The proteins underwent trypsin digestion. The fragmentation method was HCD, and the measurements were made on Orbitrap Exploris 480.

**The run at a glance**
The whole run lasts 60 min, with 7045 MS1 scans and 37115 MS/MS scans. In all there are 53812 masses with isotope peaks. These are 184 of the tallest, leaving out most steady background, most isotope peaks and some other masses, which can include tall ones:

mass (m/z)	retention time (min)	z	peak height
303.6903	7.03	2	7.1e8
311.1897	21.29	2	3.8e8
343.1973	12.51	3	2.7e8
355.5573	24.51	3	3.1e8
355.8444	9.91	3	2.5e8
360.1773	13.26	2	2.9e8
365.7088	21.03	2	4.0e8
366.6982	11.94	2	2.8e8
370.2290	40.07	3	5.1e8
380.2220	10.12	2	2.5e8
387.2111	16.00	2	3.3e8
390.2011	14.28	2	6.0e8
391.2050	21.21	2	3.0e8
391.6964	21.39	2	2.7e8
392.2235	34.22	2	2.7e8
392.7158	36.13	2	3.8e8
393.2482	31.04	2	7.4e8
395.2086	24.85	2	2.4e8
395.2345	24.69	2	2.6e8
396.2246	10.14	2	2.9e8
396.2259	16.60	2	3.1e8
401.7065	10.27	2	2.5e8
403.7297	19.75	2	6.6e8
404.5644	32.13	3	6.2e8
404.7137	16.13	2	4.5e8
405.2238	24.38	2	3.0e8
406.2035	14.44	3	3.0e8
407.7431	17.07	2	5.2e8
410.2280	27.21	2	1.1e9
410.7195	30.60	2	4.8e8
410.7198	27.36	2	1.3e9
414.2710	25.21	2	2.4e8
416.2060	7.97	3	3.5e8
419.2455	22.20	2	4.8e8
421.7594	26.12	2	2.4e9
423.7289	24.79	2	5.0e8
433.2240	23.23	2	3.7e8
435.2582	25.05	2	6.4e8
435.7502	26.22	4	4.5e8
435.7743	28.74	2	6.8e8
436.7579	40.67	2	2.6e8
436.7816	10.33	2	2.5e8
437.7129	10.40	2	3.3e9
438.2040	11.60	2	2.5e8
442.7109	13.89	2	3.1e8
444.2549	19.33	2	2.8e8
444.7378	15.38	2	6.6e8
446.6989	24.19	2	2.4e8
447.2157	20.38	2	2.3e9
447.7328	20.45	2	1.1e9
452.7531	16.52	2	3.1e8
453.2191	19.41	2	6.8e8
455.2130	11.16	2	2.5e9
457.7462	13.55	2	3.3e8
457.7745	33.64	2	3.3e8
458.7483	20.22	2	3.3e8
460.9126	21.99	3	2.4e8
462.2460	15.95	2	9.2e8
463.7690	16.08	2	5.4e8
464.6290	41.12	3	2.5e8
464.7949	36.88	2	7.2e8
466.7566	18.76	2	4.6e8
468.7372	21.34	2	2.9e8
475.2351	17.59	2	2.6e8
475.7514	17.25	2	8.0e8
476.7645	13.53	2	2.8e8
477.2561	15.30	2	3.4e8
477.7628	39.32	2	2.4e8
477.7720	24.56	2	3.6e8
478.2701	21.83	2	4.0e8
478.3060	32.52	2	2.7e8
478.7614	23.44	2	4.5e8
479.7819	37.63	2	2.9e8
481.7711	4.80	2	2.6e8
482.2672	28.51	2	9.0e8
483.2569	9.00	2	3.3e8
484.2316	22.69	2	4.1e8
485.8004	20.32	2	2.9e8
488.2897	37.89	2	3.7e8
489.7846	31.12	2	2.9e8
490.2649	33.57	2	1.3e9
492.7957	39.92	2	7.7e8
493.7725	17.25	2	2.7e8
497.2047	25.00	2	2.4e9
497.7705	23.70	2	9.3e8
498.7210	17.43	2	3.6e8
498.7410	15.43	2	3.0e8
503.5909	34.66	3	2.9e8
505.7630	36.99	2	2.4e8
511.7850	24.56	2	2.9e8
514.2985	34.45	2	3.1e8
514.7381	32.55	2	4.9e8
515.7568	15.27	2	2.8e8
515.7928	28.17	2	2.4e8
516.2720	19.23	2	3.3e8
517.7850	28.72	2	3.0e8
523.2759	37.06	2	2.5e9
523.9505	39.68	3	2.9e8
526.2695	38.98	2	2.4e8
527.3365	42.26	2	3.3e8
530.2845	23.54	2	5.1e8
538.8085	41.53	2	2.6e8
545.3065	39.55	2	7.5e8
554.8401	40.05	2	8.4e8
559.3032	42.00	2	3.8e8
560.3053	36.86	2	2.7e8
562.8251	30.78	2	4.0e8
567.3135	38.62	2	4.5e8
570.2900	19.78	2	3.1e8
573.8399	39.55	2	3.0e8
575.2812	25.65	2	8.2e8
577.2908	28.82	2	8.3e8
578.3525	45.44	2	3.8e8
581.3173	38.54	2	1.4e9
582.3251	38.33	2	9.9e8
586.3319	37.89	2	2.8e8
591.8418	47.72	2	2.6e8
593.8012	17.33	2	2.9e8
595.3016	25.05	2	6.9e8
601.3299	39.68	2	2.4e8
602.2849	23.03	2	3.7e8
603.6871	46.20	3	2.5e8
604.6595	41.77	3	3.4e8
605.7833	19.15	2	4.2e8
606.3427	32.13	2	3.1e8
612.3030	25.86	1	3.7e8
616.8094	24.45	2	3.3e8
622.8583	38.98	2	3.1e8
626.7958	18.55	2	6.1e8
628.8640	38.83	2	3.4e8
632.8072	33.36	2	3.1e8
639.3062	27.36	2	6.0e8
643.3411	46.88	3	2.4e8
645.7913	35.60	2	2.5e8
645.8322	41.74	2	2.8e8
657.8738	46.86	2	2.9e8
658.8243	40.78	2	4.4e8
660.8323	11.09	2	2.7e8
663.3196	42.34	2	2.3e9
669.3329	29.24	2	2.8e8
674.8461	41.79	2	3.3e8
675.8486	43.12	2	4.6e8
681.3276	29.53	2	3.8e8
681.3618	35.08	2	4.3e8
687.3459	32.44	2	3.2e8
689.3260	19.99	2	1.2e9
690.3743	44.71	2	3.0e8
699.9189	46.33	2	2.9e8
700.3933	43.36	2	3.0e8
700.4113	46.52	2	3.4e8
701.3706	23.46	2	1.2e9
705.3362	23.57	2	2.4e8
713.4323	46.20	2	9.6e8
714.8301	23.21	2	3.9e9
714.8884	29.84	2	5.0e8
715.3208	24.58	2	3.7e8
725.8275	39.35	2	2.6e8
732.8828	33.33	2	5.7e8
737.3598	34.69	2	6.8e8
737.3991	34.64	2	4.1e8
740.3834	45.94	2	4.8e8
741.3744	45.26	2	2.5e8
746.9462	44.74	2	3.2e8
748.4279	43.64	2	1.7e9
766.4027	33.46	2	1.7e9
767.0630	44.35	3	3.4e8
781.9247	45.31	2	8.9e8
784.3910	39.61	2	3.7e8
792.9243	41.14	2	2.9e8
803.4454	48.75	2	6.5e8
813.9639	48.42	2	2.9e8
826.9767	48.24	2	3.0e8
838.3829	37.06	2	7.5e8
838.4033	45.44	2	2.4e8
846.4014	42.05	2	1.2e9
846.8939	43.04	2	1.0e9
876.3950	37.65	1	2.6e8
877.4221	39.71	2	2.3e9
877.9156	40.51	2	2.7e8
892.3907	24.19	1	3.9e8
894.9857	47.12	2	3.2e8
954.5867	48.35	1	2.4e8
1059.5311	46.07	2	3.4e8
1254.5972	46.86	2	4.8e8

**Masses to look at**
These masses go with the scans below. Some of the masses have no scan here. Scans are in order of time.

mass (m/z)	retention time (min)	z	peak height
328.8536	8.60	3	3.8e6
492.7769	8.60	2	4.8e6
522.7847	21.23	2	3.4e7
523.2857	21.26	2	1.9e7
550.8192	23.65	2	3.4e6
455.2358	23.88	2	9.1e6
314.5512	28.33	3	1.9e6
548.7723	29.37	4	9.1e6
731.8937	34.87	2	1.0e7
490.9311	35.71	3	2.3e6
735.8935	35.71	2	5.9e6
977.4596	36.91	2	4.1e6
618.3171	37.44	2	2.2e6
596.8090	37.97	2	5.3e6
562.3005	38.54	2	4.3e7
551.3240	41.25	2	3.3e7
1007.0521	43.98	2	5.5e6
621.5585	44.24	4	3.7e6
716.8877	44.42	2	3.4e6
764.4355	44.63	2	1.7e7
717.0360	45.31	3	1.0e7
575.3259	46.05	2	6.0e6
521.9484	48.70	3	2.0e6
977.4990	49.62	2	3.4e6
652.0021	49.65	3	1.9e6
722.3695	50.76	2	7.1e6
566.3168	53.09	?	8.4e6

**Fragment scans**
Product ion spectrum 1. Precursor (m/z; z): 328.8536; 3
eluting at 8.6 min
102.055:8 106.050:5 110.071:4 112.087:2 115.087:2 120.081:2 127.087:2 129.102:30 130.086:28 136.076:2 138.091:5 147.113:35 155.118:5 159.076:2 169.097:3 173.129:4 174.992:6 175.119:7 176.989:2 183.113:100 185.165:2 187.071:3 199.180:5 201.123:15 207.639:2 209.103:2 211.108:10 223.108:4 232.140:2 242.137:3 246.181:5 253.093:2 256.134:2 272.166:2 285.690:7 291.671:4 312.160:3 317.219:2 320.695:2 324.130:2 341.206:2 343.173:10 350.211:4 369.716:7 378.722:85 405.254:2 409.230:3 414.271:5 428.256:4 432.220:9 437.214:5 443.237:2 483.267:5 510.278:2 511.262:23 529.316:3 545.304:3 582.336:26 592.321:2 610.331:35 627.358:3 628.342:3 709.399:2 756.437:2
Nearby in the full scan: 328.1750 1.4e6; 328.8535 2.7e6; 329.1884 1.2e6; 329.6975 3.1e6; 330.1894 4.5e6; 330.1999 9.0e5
Best match: EVGERPAVK 0.99
Labelled peaks:
378.722,y7^2+
147.113,y1
129.102,y1-H2O
130.086,y1-NH3
201.123,a2
343.173,int(GER)
211.108,b2-H2O
102.055,a1
285.690,y5^2+
369.716,y7-H2O^2+
414.271,y4
246.181,y2
350.211,y6^2+
428.256,y8^2+
112.087,R-NH3 immonium
207.639,y4^2+
756.437,y7
341.206,y6-H2O^2+
317.219,y3

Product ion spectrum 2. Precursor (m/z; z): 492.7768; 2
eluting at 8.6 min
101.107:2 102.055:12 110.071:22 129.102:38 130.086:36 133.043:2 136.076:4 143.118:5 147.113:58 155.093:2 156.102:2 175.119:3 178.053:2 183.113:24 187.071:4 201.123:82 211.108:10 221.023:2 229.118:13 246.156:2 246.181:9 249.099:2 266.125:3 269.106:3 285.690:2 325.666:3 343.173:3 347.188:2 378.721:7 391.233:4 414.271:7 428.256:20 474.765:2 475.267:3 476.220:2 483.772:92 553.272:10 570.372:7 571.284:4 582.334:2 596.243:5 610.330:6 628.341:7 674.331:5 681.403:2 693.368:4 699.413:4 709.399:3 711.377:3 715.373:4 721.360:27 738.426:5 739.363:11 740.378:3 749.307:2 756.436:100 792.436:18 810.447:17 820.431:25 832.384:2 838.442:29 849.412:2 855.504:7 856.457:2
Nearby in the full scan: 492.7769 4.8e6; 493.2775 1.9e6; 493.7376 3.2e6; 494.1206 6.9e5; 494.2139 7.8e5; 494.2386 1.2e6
Same neutral mass as scan 1, at another charge and at about the same time. Recurring here: that scan's y1, y2, y4, y5^2+, y7, y7^2+ and y8^2+.
Best match: EVGERPAVK 0.99
Labelled peaks:
756.436,y7
483.772,precursor-H2O^2+
201.123,a2
147.113,y1
129.102,y1-H2O
130.086,y1-NH3
838.442,b8
721.360,b7-H2O
820.431,b8-H2O
428.256,y8^2+
810.447,a8
229.118,b2
102.055,a1
553.272,b5-H2O
211.108,b2-H2O
246.181,y2
414.271,y4
570.372,y5
378.721,y7^2+
855.504,y8
738.426,y7-H2O
571.284,b5
187.071,int(GE)
699.413,y6
343.173,int(GER)
325.666,b6-H2O^2+
681.403,y6-H2O
101.107,K immonium
285.690,y5^2+

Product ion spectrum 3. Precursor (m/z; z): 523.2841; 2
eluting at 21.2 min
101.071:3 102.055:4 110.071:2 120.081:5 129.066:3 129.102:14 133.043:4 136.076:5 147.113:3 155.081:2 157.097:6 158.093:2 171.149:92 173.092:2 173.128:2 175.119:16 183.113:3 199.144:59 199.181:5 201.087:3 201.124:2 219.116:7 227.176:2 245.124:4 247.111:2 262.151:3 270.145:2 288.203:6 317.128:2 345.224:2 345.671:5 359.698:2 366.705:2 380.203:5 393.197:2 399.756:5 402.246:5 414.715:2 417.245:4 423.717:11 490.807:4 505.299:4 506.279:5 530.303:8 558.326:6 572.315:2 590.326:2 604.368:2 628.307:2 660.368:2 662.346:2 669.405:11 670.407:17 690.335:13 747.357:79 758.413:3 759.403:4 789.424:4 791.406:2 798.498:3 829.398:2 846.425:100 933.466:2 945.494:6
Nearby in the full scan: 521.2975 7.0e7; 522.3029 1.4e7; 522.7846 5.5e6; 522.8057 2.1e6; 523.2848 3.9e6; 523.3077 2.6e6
Best match: VVVGC[+57.0215]QNLR at M+1 0.99
Labelled peaks:
846.425,y7
171.149,a2
747.357,y6
199.144,b2
175.119,y1
129.102,int(VG-CO)
690.335,y5
423.717,y7^2+
530.303,y4
288.203,y2
157.097,int(VG)
945.494,y8
345.671,y5^2+
402.246,y3
133.043,C(cam) immonium
101.071,Q immonium
158.093,y1-NH3
829.398,y7-NH3
317.128,int(VGC[+57.0215])

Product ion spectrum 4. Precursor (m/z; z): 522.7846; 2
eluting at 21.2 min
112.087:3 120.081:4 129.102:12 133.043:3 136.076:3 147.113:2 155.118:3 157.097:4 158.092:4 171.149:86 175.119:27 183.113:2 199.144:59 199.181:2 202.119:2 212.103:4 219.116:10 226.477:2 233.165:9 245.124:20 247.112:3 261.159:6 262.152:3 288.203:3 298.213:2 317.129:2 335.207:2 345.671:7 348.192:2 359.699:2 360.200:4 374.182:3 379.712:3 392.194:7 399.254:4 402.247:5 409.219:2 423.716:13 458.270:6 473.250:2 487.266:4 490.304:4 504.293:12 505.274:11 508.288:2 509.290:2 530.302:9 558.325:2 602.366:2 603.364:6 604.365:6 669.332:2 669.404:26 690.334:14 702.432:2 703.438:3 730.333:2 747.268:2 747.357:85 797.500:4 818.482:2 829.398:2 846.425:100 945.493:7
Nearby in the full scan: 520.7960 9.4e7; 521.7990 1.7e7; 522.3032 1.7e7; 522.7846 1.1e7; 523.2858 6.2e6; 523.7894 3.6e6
Best match: VVVGC[+57.0215]QNLR 0.99
Labelled peaks:
846.425,y7
171.149,a2
747.357,y6
199.144,b2
175.119,y1
690.334,y5
423.716,y7^2+
129.102,int(VG-CO)
530.302,y4
945.493,y8
345.671,y5^2+
402.247,y3
157.097,int(VG)
158.092,y1-NH3
112.087,R-NH3 immonium
374.182,y6^2+
288.203,y2
133.043,C(cam) immonium
298.213,b3
829.398,y7-NH3
473.250,y8^2+
730.333,y6-NH3
317.129,int(VGC[+57.0215])

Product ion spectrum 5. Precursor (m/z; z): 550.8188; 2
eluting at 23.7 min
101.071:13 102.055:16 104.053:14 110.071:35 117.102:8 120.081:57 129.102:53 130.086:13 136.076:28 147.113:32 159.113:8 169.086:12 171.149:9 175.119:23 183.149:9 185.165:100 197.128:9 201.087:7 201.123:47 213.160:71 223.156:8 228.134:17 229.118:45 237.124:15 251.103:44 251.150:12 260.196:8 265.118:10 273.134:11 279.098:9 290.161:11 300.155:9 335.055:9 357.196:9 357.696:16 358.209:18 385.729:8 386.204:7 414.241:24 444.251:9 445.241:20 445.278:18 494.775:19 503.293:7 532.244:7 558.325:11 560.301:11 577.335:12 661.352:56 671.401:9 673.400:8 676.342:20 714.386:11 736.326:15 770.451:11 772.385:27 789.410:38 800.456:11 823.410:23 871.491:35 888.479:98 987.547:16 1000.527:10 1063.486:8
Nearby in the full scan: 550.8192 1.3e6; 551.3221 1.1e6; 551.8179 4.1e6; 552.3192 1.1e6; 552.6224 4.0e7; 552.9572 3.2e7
Best match: IVVQTDGQLK 0.99
Labelled peaks:
185.165,a2
888.479,y8
213.160,b2
661.352,y6
129.102,y1-H2O
789.410,y7
147.113,y1
772.385,y7-NH3
445.278,y4
987.547,y9
130.086,y1-NH3
101.071,Q immonium
560.301,y5
260.196,y2
386.204,y7-H2O^2+
Probable second peptide in the scan: VEAEIISPNK (2+), giving b2 229.118, b3 300.155, y3 358.209, y4 445.241, y5 558.325, y7 800.456, y8 871.491, y9 1000.527

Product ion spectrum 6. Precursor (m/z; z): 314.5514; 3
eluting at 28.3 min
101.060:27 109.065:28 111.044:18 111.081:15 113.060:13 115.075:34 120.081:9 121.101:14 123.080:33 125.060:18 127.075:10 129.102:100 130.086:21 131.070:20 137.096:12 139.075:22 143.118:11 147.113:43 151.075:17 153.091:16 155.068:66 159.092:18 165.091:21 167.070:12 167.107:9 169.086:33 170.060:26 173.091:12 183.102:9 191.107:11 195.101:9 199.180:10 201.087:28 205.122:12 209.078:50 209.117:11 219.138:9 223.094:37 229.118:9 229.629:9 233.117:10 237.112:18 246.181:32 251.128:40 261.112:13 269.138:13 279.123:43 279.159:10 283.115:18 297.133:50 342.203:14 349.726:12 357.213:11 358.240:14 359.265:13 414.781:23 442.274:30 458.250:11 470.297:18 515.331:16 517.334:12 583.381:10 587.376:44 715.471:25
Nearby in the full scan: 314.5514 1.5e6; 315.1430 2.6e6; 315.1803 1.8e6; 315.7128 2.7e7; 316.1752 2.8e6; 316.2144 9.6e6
Best match: ILKDIIVK 0.99
Labelled peaks:
129.102,y1-H2O
587.376,y5
147.113,y1
246.181,y2
715.471,y6
414.781,y7^2+
130.086,y1-NH3
470.297,b4
358.240,y6^2+
359.265,y3
349.726,y6-NH3^2+
583.381,b5
199.180,a2

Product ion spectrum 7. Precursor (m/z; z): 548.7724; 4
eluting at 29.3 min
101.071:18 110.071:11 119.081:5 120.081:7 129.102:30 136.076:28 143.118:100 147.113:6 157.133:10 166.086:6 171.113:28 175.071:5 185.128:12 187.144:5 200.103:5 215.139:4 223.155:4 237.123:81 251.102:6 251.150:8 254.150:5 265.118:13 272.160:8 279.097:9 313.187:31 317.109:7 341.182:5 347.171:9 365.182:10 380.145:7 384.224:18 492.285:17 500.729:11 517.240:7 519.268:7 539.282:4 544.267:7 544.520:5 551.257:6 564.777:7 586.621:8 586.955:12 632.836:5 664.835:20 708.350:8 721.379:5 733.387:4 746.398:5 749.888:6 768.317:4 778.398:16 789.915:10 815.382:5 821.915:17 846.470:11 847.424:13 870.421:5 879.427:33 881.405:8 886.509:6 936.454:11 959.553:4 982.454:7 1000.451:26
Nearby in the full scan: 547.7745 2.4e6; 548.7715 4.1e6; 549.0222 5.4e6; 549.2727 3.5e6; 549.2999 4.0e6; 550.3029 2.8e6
Best match: GITYDSGGISLKPAGHNETM[+15.9949]K 0.99
Labelled peaks:
143.118,a2
237.123,int(TY-CO)
879.427,y17^2+
129.102,y1-H2O
171.113,b2
136.076,Y immonium
1000.451,y9
664.835,y12^2+
821.915,y16^2+
778.398,y15^2+
847.424,y17-CH4SO^2+
265.118,int(TY)
586.955,y17^3+ isotope
936.454,y9-CH4SO
500.729,y9^2+
110.071,H immonium
789.915,y16-CH4SO^2+
279.097,int(YD)
586.621,y17^3+
272.160,b3
544.267,precursor-H2O^4+
317.109,int(DSGG)
380.145,int(TYD)
564.777,y10^2+
519.268,y15^3+
749.888,y14^2+
251.102,int(YD-CO)
147.113,y1
254.150,b3-H2O
187.144,int(IT-CO)
870.421,y17-H2O^2+
632.836,y12-CH4SO^2+
721.379,y13^2+
544.520,precursor-NH3^4+
746.398,y15-CH4SO^2+
215.139,int(IT)

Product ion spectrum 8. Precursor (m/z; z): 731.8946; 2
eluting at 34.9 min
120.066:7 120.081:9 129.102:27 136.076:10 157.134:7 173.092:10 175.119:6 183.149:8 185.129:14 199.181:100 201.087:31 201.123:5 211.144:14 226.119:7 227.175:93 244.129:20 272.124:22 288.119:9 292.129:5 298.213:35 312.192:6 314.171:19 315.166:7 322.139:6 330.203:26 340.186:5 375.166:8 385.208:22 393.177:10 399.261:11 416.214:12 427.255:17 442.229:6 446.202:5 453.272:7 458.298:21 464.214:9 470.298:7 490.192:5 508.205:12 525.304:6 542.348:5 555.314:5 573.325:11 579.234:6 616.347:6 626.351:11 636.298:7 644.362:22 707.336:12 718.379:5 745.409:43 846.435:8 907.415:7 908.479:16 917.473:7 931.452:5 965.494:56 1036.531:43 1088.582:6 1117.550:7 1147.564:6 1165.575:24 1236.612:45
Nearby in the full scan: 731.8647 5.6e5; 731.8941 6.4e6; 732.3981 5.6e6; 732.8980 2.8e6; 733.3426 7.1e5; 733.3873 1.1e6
Best match: LLAEAGYTADKPLT 0.99
Labelled peaks:
199.181,a2
227.175,b2
965.494,y9
1236.612,y12
1036.531,y10
745.409,y7
298.213,b3
201.087,int(AE)
330.203,y3
1165.575,y11
644.362,y6
385.208,int(LAEA)
272.124,int(AEA)
458.298,y4
244.129,int(DK)
314.171,int(LAE)
427.255,b4
908.479,y8
185.129,int(LA)
211.144,int(PL)
416.214,int(TADK)
573.325,y5
399.261,a4
626.351,y6-H2O
173.092,int(TA)
136.076,Y immonium
393.177,int(AGYT)
288.119,int(TAD)
183.149,int(PL-CO)
157.134,int(LA-CO)
120.066,y1
315.166,int(ADK)
322.139,int(GYT)
1147.564,y11-H2O
312.192,y3-H2O
292.129,int(AGY)
555.314,b6
718.379,b7

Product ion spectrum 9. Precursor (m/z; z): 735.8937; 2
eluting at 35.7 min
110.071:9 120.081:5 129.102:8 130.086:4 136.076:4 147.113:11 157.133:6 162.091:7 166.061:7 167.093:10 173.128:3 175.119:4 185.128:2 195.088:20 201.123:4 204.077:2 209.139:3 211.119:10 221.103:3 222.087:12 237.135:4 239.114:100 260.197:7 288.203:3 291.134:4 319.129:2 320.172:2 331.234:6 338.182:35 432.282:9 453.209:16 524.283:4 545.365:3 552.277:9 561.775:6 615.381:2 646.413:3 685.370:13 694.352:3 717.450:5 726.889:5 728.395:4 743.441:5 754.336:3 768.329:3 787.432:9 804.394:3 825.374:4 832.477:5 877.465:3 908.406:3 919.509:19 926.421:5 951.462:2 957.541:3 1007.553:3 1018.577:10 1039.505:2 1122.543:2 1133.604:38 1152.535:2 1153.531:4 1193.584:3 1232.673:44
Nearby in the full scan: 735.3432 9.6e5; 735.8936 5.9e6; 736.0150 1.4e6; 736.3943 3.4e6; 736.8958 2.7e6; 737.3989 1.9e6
Best match: THVDVSDATLTALK 0.99
Labelled peaks:
239.114,b2
1232.673,y12
1133.604,y11
338.182,b3
919.509,y9
453.209,b4
685.370,y13^2+
147.113,y1
211.119,a2
1018.577,y10
432.282,y4
552.277,b5
110.071,H immonium
129.102,y1-H2O
260.197,y2
157.133,int(AL-CO)
561.775,b11-H2O^2+
331.234,y3
717.450,y7
726.889,precursor-H2O^2+
926.421,b9
832.477,y8
130.086,y1-NH3
825.374,b8
237.135,int(HV)
524.283,a5
545.365,y5
908.406,b9-H2O
221.103,b2-H2O
754.336,b7
1193.584,b12-H2O
646.413,y6
209.139,int(HV-CO)
1122.543,b11-H2O
1039.505,b10
320.172,b3-H2O
185.128,int(AL)

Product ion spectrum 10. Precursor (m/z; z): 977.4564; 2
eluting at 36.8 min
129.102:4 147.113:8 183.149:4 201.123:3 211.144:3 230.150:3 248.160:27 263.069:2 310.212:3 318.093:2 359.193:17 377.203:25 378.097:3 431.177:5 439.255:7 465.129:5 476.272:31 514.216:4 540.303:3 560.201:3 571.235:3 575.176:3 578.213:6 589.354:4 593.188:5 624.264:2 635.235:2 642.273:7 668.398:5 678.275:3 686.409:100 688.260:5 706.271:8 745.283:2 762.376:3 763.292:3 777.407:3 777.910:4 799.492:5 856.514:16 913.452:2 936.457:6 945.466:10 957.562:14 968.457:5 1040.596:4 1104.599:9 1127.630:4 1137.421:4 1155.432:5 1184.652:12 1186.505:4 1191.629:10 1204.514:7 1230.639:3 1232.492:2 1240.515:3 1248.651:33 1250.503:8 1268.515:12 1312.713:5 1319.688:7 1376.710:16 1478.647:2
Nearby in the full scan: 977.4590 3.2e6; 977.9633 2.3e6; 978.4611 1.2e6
Best match: LSDDM[+15.9949]GAGSM[+15.9949]TGLPIVETK 0.99
Labelled peaks:
686.409,y6
1248.651,y12
476.272,y4
248.160,y2
377.203,y3
359.193,y3-H2O
856.514,y8
1376.710,y14
957.562,y9
1184.652,y12-CH4SO
1268.515,b13
1191.629,y11
945.466,precursor-CH4SO^2+
1104.599,y10
147.113,y1
706.271,b7
1250.503,b13-H2O
1204.514,b13-CH4SO
642.273,b7-CH4SO
439.255,int(PIVE)
1319.688,y13
578.213,b5
799.492,y7
1312.713,y14-CH4SO
431.177,b4
465.129,int(SDDM[+15.9949])
688.260,b7-H2O
968.457,precursor-H2O^2+
668.398,y6-H2O
1155.432,b12
1137.421,b12-H2O
1040.596,y10-CH4SO
1127.630,y11-CH4SO
129.102,y1-H2O
183.149,int(LP-CO)
514.216,b5-CH4SO
589.354,y5
201.123,b2
678.275,a7
540.303,int(PIVET)
762.376,y15^2+
378.097,int(DDM[+15.9949])
1230.639,y12-H2O
763.292,b8
211.144,int(LP)
560.201,b5-H2O
571.235,b6-CH4SO
1240.515,a13
230.150,y2-H2O
310.212,int(PIV)
263.069,int(DM[+15.9949])
635.235,b6
318.093,int(SDD)
1478.647,b15
745.283,b8-H2O

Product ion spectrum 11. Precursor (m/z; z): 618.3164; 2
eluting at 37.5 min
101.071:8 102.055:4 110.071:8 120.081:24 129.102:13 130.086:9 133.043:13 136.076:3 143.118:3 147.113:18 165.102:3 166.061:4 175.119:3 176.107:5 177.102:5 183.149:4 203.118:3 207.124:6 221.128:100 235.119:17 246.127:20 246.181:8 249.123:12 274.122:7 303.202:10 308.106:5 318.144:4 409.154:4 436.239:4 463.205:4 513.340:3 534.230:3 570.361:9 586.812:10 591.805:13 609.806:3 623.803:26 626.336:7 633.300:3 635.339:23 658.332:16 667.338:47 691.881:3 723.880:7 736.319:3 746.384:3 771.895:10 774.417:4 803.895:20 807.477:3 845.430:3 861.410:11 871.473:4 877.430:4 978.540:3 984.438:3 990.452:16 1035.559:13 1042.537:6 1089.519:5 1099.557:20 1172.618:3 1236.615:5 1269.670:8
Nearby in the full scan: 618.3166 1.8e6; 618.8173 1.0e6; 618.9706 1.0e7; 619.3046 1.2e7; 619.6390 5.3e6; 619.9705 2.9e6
Best match: RFDDVLDEVK 0.99
Labelled peaks:
120.081,F immonium
147.113,y1
990.452,b8
129.102,y1-H2O
861.410,b7
130.086,y1-NH3
246.181,y2
1089.519,b9
102.055,E immonium
746.384,b6
609.806,precursor-NH3^2+
633.300,b5
534.230,b4
Probable second peptide in the scan: TFC[+57.0215]IPHGGGGPGM[+15.9949]GPIGVK (3+), giving b2 249.123, y3 303.202, b3 409.154, y5 513.340, y6 570.361, y8 774.417, y9 871.473, b10 984.438, y12 1042.537, y13 1099.557, y14 1236.615

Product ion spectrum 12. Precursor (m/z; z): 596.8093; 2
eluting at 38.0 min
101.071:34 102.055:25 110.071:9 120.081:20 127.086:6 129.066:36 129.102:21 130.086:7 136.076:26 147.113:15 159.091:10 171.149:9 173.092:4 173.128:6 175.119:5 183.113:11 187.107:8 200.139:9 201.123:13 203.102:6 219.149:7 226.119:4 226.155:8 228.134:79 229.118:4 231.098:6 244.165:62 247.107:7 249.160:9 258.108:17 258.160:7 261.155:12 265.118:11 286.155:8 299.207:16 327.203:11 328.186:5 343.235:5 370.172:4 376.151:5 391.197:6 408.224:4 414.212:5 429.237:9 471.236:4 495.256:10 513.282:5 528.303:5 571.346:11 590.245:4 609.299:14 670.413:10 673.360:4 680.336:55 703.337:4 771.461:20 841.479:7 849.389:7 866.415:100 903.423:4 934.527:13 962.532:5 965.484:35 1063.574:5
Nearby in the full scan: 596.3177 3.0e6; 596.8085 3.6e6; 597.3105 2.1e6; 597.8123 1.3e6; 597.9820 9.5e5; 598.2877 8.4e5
Best match: AGVVWANSFNK 0.99
Labelled peaks:
866.415,y7
228.134,b3
680.336,y6
129.066,b2
965.484,y8
101.071,a2
129.102,y1-H2O
120.081,F immonium
299.207,a4
147.113,y1
609.299,y5
261.155,y2
327.203,b4
159.091,W immonium
495.256,y4
200.139,a3
286.155,int(VW)
258.160,int(VW-CO)
130.086,y1-NH3
849.389,y7-NH3
391.197,y3-NH3
513.282,b5
408.224,y3
471.236,int(VWAN)
Probable second peptide in the scan: GAEYTVDLVPK (2+), giving y2 244.165, b3 258.108, y3 343.235, y5 571.346, y6 670.413, y7 771.461, y8 934.527

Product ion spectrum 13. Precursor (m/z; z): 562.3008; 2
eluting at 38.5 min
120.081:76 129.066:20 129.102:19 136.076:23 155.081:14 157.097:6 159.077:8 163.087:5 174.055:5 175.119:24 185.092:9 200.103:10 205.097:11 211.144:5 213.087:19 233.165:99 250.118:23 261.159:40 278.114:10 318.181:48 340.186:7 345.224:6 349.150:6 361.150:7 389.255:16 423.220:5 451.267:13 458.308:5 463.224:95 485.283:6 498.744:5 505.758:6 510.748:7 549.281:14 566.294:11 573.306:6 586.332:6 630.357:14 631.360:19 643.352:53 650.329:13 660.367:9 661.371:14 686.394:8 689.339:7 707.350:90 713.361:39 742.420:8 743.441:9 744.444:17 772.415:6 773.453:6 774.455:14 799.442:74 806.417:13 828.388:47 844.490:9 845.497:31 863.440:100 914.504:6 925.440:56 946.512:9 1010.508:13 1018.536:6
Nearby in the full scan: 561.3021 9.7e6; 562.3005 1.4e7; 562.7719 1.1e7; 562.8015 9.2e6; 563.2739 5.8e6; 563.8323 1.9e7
Best match: LFGVGTGM[+15.9949]GLR 0.99
Labelled peaks:
863.440,y9
233.165,a2
707.350,y7
120.081,F immonium
799.442,y9-CH4SO
643.352,y7-CH4SO
318.181,b3
261.159,b2
175.119,y1
129.102,int(GV-CO)
549.281,y5
1010.508,y10
650.329,y6
806.417,y8
205.097,int(FG)
946.512,y10-CH4SO
742.420,y8-CH4SO
159.077,int(GT)
689.339,y7-H2O
586.332,y6-CH4SO
485.283,y5-CH4SO
505.758,y10^2+
157.097,int(GV)
345.224,y3
423.220,y9-H2O^2+
Probable second peptide in the scan: AGAPDFDLYR (2+), giving b2 129.066, b3 200.103, y3 451.267, y4 566.294, y5 713.361, y6 828.388, y7 925.440

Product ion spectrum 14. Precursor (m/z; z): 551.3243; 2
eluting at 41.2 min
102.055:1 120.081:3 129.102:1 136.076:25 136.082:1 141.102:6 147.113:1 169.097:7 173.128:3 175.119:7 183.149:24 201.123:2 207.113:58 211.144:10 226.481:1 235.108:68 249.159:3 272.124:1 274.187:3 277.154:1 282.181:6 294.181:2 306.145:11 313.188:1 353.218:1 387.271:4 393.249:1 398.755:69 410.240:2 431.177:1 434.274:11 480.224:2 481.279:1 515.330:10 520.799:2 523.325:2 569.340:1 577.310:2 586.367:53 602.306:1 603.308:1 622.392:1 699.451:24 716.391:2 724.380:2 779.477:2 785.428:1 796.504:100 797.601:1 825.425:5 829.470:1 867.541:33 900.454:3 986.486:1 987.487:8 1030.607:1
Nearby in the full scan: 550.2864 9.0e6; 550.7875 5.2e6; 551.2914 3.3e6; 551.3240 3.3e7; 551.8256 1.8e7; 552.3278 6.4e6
Best match: AYAPIAQLVR 0.99
Labelled peaks:
796.504,y7
398.755,y7^2+
235.108,b2
207.113,a2
586.367,y5
867.541,y8
136.076,Y immonium
699.451,y6
183.149,int(PI-CO)
434.274,y8^2+
306.145,b3
515.330,y4
211.144,int(PI)
175.119,y1
169.097,int(AP)
141.102,int(AP-CO)
282.181,int(API)
387.271,y3
274.187,y2
410.240,int(PIAQ)
523.325,int(PIAQL)
779.477,y7-NH3
622.392,int(PIAQLV)
353.218,int(APIA)
569.340,y5-NH3
1030.607,y9
313.188,int(IAQ)

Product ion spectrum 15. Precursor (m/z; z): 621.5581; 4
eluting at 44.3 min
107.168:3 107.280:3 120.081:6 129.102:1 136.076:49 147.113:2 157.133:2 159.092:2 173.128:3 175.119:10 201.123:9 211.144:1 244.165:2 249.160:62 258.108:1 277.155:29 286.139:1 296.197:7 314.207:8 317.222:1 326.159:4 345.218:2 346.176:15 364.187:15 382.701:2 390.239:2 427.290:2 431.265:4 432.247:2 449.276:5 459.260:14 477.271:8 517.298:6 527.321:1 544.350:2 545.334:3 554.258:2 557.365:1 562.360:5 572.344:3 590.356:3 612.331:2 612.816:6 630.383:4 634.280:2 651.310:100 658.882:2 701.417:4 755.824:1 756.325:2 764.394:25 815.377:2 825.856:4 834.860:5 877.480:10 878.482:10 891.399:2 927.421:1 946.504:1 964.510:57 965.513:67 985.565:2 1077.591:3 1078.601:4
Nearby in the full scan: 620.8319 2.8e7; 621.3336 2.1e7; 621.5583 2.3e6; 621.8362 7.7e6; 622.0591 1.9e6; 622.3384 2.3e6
Best match: no reliable match
Several fragments fit a peptide of similar m/z: YLSLLPYTDR (2+), giving y1 175.119, b2 277.155, b3 364.187, b4 477.271, y4 554.258, b5 590.356, y5 651.310, y6 764.394, y7 877.480, y8 964.510, y9 1077.591

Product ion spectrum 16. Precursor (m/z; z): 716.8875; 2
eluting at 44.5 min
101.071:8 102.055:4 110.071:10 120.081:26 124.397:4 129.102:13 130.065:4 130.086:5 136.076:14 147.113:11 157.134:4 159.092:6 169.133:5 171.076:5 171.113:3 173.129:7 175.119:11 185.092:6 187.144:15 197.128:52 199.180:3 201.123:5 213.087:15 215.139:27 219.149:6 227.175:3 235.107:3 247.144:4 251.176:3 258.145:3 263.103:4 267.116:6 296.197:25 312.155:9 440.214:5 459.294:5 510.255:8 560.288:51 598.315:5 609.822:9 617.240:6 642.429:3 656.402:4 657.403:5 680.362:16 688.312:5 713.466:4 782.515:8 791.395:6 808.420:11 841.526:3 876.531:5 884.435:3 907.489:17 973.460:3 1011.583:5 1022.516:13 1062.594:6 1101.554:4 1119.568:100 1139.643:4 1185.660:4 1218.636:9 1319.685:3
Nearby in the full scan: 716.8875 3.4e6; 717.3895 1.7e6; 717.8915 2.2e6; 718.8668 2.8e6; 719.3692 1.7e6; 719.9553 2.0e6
Best match: ITVPDVQGLSFEK 0.99
Labelled peaks:
1119.568,y10
197.128,b2-H2O
560.288,y10^2+
215.139,b2
120.081,F immonium
296.197,b3-H2O
907.489,y8
680.362,y6
187.144,a2
213.087,int(PD)
129.102,y1-H2O
1022.516,y9
147.113,y1
808.420,y7
609.822,y11^2+
1218.636,y11
312.155,int(VPD)
101.071,Q immonium
510.255,y4
173.129,int(TV-CO)
791.395,y7-NH3
185.092,int(PD-CO)
201.123,int(TV)
440.214,int(PDVQ)
130.086,y1-NH3
102.055,E immonium
1101.554,y10-H2O
258.145,y2-H2O
171.113,int(GL)
1319.685,y12
235.107,int(SF)

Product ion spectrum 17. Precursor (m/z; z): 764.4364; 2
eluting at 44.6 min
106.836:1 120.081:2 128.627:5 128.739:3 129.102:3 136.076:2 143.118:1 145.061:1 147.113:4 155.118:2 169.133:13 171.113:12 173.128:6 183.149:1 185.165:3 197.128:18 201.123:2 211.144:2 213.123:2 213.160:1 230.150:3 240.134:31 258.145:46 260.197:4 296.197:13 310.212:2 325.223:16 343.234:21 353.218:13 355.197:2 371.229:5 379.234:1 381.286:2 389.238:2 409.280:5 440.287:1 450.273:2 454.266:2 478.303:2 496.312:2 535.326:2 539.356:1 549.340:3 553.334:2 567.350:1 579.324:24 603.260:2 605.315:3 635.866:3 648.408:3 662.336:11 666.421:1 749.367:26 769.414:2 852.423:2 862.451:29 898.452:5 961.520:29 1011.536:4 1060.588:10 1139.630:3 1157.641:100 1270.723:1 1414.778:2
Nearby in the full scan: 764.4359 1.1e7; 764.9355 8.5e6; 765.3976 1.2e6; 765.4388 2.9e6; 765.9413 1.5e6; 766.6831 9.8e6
Best match: LGSLPVVLSGSEELK 0.99
Labelled peaks:
1157.641,y11
258.145,b3
240.134,b3-H2O
862.451,y8
961.520,y9
749.367,y7
579.324,y11^2+
343.234,a4
197.128,int(PV)
169.133,int(PV-CO)
296.197,int(PVV)
353.218,b4-H2O
171.113,b2
662.336,y6
1060.588,y10
173.128,int(SL-CO)
409.280,int(LPVV)
371.229,b4
147.113,y1
260.197,y2
230.150,a3
129.102,y1-H2O
648.408,b7-H2O
185.165,int(VL-CO)
635.866,y12^2+
549.340,b6-H2O
605.315,y5
1139.630,b12
553.334,int(PVVLSG)
201.123,int(SL)
211.144,int(LP)
1414.778,y14
355.197,int(GSLP)
450.273,b5-H2O
496.312,int(PVVLS)
389.238,y3
310.212,int(LPV)
1270.723,y12
145.061,int(GS)
183.149,int(LP-CO)
567.350,b6
666.421,b7
539.356,a6
213.160,int(VL)
143.118,a2

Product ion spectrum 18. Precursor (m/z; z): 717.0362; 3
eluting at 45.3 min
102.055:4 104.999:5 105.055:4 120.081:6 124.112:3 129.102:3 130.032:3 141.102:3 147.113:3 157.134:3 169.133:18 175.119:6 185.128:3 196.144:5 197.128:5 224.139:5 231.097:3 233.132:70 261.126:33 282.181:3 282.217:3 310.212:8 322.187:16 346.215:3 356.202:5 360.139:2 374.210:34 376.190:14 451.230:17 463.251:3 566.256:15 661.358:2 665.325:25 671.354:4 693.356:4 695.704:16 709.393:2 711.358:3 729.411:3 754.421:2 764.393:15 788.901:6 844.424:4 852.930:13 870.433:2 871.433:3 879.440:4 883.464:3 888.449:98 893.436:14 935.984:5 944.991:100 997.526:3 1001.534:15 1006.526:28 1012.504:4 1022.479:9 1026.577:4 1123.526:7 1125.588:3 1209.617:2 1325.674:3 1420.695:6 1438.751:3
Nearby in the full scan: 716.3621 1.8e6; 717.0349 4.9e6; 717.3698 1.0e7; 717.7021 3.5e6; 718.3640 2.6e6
Best match: M[+15.9949]LIAQRPSLTEEVVDEFR 0.99
Labelled peaks:
944.991,y16^2+
888.449,y15^2+
233.132,a2
374.210,b3
261.126,b2
665.325,y5
451.230,y3
695.704,precursor-CH4SO^3+
322.187,y2
764.393,y6
1001.534,y17^2+
566.256,y4
893.436,y7
852.930,y14^2+
1022.479,y8
310.212,b3-CH4SO
1123.526,y9
788.901,y13^2+
120.081,F immonium
175.119,y1
1420.695,y12
935.984,y16-H2O^2+
197.128,b2-CH4SO
356.202,b3-H2O
879.440,y15-H2O^2+
844.424,y14-NH3^2+
693.356,b12^2+
102.055,E immonium
1026.577,b9
711.358,precursor-NH3^3+
185.128,int(IA)
729.411,b6
231.097,int(TE)
346.215,a3
157.134,int(IA-CO)
360.139,int(TEE)

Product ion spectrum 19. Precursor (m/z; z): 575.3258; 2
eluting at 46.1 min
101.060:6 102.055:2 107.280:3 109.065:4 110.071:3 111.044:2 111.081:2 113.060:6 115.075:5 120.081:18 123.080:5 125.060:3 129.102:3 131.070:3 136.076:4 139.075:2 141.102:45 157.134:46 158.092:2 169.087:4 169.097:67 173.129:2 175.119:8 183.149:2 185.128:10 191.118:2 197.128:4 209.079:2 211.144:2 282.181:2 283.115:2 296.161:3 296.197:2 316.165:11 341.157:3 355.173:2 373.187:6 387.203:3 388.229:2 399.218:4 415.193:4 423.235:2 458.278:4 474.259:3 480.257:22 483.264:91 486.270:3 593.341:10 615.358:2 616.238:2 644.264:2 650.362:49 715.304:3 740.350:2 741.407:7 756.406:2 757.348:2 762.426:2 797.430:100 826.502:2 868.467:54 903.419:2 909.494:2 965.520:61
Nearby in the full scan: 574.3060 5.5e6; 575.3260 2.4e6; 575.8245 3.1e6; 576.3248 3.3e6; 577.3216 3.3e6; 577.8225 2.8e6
Best match: AIPAFGLGTFR 0.99
Labelled peaks:
797.430,y7
483.264,y9^2+
169.097,int(PA)
965.520,y9
868.467,y8
650.362,y6
157.134,a2
141.102,int(PA-CO)
480.257,y4
120.081,F immonium
316.165,int(PAF)
593.341,y5
185.128,b2
175.119,y1
373.187,int(PAFG)
399.218,y7^2+
486.270,int(PAFGL)
474.259,y9-H2O^2+
423.235,y3
282.181,b3
158.092,y1-NH3
183.149,int(IP-CO)
211.144,int(IP)

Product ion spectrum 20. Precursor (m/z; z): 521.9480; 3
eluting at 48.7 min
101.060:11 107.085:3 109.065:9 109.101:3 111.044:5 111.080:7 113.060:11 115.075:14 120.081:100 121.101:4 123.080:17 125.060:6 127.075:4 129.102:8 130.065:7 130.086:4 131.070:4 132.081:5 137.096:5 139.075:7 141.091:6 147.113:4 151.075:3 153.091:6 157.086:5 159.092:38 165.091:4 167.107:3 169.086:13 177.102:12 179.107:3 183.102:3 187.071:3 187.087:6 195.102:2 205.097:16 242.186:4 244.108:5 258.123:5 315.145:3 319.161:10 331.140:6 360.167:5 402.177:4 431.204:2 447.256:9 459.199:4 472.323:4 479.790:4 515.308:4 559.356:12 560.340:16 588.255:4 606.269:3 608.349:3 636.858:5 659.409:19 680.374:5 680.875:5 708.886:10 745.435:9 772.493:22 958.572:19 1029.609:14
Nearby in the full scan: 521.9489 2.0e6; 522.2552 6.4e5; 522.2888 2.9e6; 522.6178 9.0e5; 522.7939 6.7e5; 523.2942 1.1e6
Best match: FGSGWAWLVLKGDK 0.99
Labelled peaks:
120.081,F immonium
159.092,W immonium
772.493,y7
659.409,y6
958.572,y8
205.097,b2
560.340,y5
1029.609,y9
177.102,a2
319.161,y3
708.886,y13^2+
447.256,y4
129.102,y1-H2O
331.140,b4-H2O
187.087,b2-H2O
244.108,int(GW)
258.123,int(WA)
680.875,y12^2+ isotope
636.858,y11^2+
680.374,y12^2+
515.308,y9^2+
402.177,int(SGWA)
147.113,y1
479.790,y8^2+
588.255,b6-H2O
242.186,int(LK)
130.086,y1-NH3
608.349,y10^2+
606.269,b6
315.145,int(GWA)

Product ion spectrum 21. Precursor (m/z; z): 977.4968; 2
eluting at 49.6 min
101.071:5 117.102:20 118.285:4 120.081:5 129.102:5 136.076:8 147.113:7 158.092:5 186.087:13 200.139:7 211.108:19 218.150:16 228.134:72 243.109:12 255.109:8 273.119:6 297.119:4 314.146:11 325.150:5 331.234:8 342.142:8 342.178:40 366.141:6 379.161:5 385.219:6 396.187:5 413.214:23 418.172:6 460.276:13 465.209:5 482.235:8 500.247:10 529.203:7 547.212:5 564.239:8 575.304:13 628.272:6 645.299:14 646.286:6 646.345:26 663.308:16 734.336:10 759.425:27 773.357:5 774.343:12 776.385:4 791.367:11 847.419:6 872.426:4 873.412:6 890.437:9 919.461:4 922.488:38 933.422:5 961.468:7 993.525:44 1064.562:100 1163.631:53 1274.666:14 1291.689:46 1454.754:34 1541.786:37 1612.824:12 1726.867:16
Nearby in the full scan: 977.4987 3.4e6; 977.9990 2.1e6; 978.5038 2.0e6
Best match: VQNASYQVAAYLADEIAK 0.99
Labelled peaks:
1064.562,y10
228.134,b2
1163.631,y11
1291.689,y12
993.525,y9
342.178,b3
922.488,y8
1541.786,y14
1454.754,y13
759.425,y7
646.345,y6
413.214,b4
211.108,b2-NH3
663.308,b6
218.150,y2
1726.867,y16
1274.666,y12-NH3
645.299,b6-H2O
575.304,y5
460.276,y4
186.087,int(NA)
243.109,int(QN)
1612.824,y15
774.343,b7-NH3
314.146,int(QNA)
791.367,b7
500.247,b5
890.437,b8
482.235,b5-H2O
255.109,int(NAS-H2O)
331.234,y3
136.076,Y immonium
147.113,y1
200.139,a2
961.468,b9
873.412,b8-NH3
385.219,a4
646.286,b6-NH3
273.119,int(NAS)
129.102,y1-H2O
101.071,Q immonium
396.187,b4-NH3
325.150,b3-NH3
158.092,int(NA-CO)
379.161,int(SYQ)
773.357,b7-H2O
872.426,b8-H2O
919.461,y17-NH3^2+

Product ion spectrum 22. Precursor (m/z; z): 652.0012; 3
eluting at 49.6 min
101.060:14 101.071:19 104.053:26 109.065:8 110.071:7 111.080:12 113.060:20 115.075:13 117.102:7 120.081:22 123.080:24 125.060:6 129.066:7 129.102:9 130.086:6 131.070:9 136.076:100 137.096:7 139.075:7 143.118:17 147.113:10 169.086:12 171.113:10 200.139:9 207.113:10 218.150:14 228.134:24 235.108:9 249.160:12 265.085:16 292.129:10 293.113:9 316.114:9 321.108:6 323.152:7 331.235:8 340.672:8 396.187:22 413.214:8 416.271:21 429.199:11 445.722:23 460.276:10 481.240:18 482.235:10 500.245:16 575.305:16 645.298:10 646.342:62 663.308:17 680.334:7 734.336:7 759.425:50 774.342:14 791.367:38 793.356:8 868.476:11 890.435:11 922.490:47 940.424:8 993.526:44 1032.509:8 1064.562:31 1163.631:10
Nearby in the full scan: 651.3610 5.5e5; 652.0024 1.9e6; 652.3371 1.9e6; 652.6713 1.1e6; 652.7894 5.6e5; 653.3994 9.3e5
The same neutral mass as scan 21, in a different charge state and at about the same time. Recurring here: scan 21's y4, y5, y6, y7, y8, y9, y10 and y11.
Best match: VQNASYQVAAYLADEIAK 0.99
Labelled peaks:
136.076,Y immonium
646.342,y6
759.425,y7
922.490,y8
993.526,y9
791.367,b7
1064.562,y10
228.134,b2
396.187,b4-NH3
101.071,Q immonium
663.308,b6
143.118,int(VA-CO)
575.305,y5
500.245,b5
774.342,b7-NH3
218.150,y2
429.199,int(LADE)
890.435,b8
147.113,y1
1163.631,y11
482.235,b5-H2O
207.113,int(AY-CO)
171.113,int(VA)
460.276,y4
645.298,b6-H2O
292.129,int(YQ)
129.102,y1-H2O
235.108,int(AY)
316.114,int(ADE)
200.139,a2
413.214,b4
331.235,y3
1032.509,b10
130.086,y1-NH3

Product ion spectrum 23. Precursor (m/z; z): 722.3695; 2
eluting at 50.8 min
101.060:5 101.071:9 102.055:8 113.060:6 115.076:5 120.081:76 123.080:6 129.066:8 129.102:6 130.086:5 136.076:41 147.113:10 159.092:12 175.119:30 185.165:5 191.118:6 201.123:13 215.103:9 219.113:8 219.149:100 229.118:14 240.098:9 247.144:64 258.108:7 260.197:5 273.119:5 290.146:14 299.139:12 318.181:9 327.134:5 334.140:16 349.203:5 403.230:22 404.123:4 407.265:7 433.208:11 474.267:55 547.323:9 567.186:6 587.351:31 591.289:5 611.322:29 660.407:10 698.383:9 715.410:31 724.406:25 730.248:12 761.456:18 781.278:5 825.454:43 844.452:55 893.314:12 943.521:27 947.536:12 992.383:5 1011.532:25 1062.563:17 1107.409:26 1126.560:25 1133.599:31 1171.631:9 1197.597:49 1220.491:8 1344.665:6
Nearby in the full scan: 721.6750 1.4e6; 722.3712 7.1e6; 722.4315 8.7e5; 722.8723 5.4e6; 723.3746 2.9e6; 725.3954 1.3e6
Best match: VFADWTLGM[+15.9949]FLK 0.99
Labelled peaks:
219.149,a2
120.081,F immonium
247.144,b2
1197.597,y10
825.454,y7
1133.599,y10-CH4SO
611.322,y5
1011.532,y8
1126.560,y9
724.406,y6
761.456,y7-CH4SO
1062.563,y9-CH4SO
334.140,int(FAD)
947.536,y8-CH4SO
159.092,W immonium
433.208,b4
147.113,y1
660.407,y6-CH4SO
547.323,y5-CH4SO
318.181,b3
219.113,int(FA)
407.265,y3
191.118,int(FA-CO)
129.102,y1-H2O
1344.665,y11
130.086,y1-NH3
260.197,y2

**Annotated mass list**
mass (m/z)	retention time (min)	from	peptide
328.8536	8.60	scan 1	EVGERPAVK
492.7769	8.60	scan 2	EVGERPAVK
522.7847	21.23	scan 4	VVVGC[+57.0215]QNLR
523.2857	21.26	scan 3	VVVGC[+57.0215]QNLR at M+1
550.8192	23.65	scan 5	IVVQTDGQLK
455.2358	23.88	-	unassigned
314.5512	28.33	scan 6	ILKDIIVK
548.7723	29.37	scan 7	GITYDSGGISLKPAGHNETM[+15.9949]K
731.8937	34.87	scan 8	LLAEAGYTADKPLT
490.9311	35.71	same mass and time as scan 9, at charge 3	THVDVSDATLTALK
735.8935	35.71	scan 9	THVDVSDATLTALK
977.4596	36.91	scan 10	LSDDM[+15.9949]GAGSM[+15.9949]TGLPIVETK
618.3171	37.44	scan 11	RFDDVLDEVK
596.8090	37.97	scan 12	AGVVWANSFNK
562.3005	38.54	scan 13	LFGVGTGM[+15.9949]GLR
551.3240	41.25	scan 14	AYAPIAQLVR
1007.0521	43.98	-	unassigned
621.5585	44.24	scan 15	unassigned
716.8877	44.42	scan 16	ITVPDVQGLSFEK
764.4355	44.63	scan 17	LGSLPVVLSGSEELK
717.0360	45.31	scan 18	M[+15.9949]LIAQRPSLTEEVVDEFR
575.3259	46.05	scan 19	AIPAFGLGTFR
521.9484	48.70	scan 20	FGSGWAWLVLKGDK
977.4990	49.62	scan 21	VQNASYQVAAYLADEIAK
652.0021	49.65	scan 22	VQNASYQVAAYLADEIAK
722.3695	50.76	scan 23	VFADWTLGM[+15.9949]FLK
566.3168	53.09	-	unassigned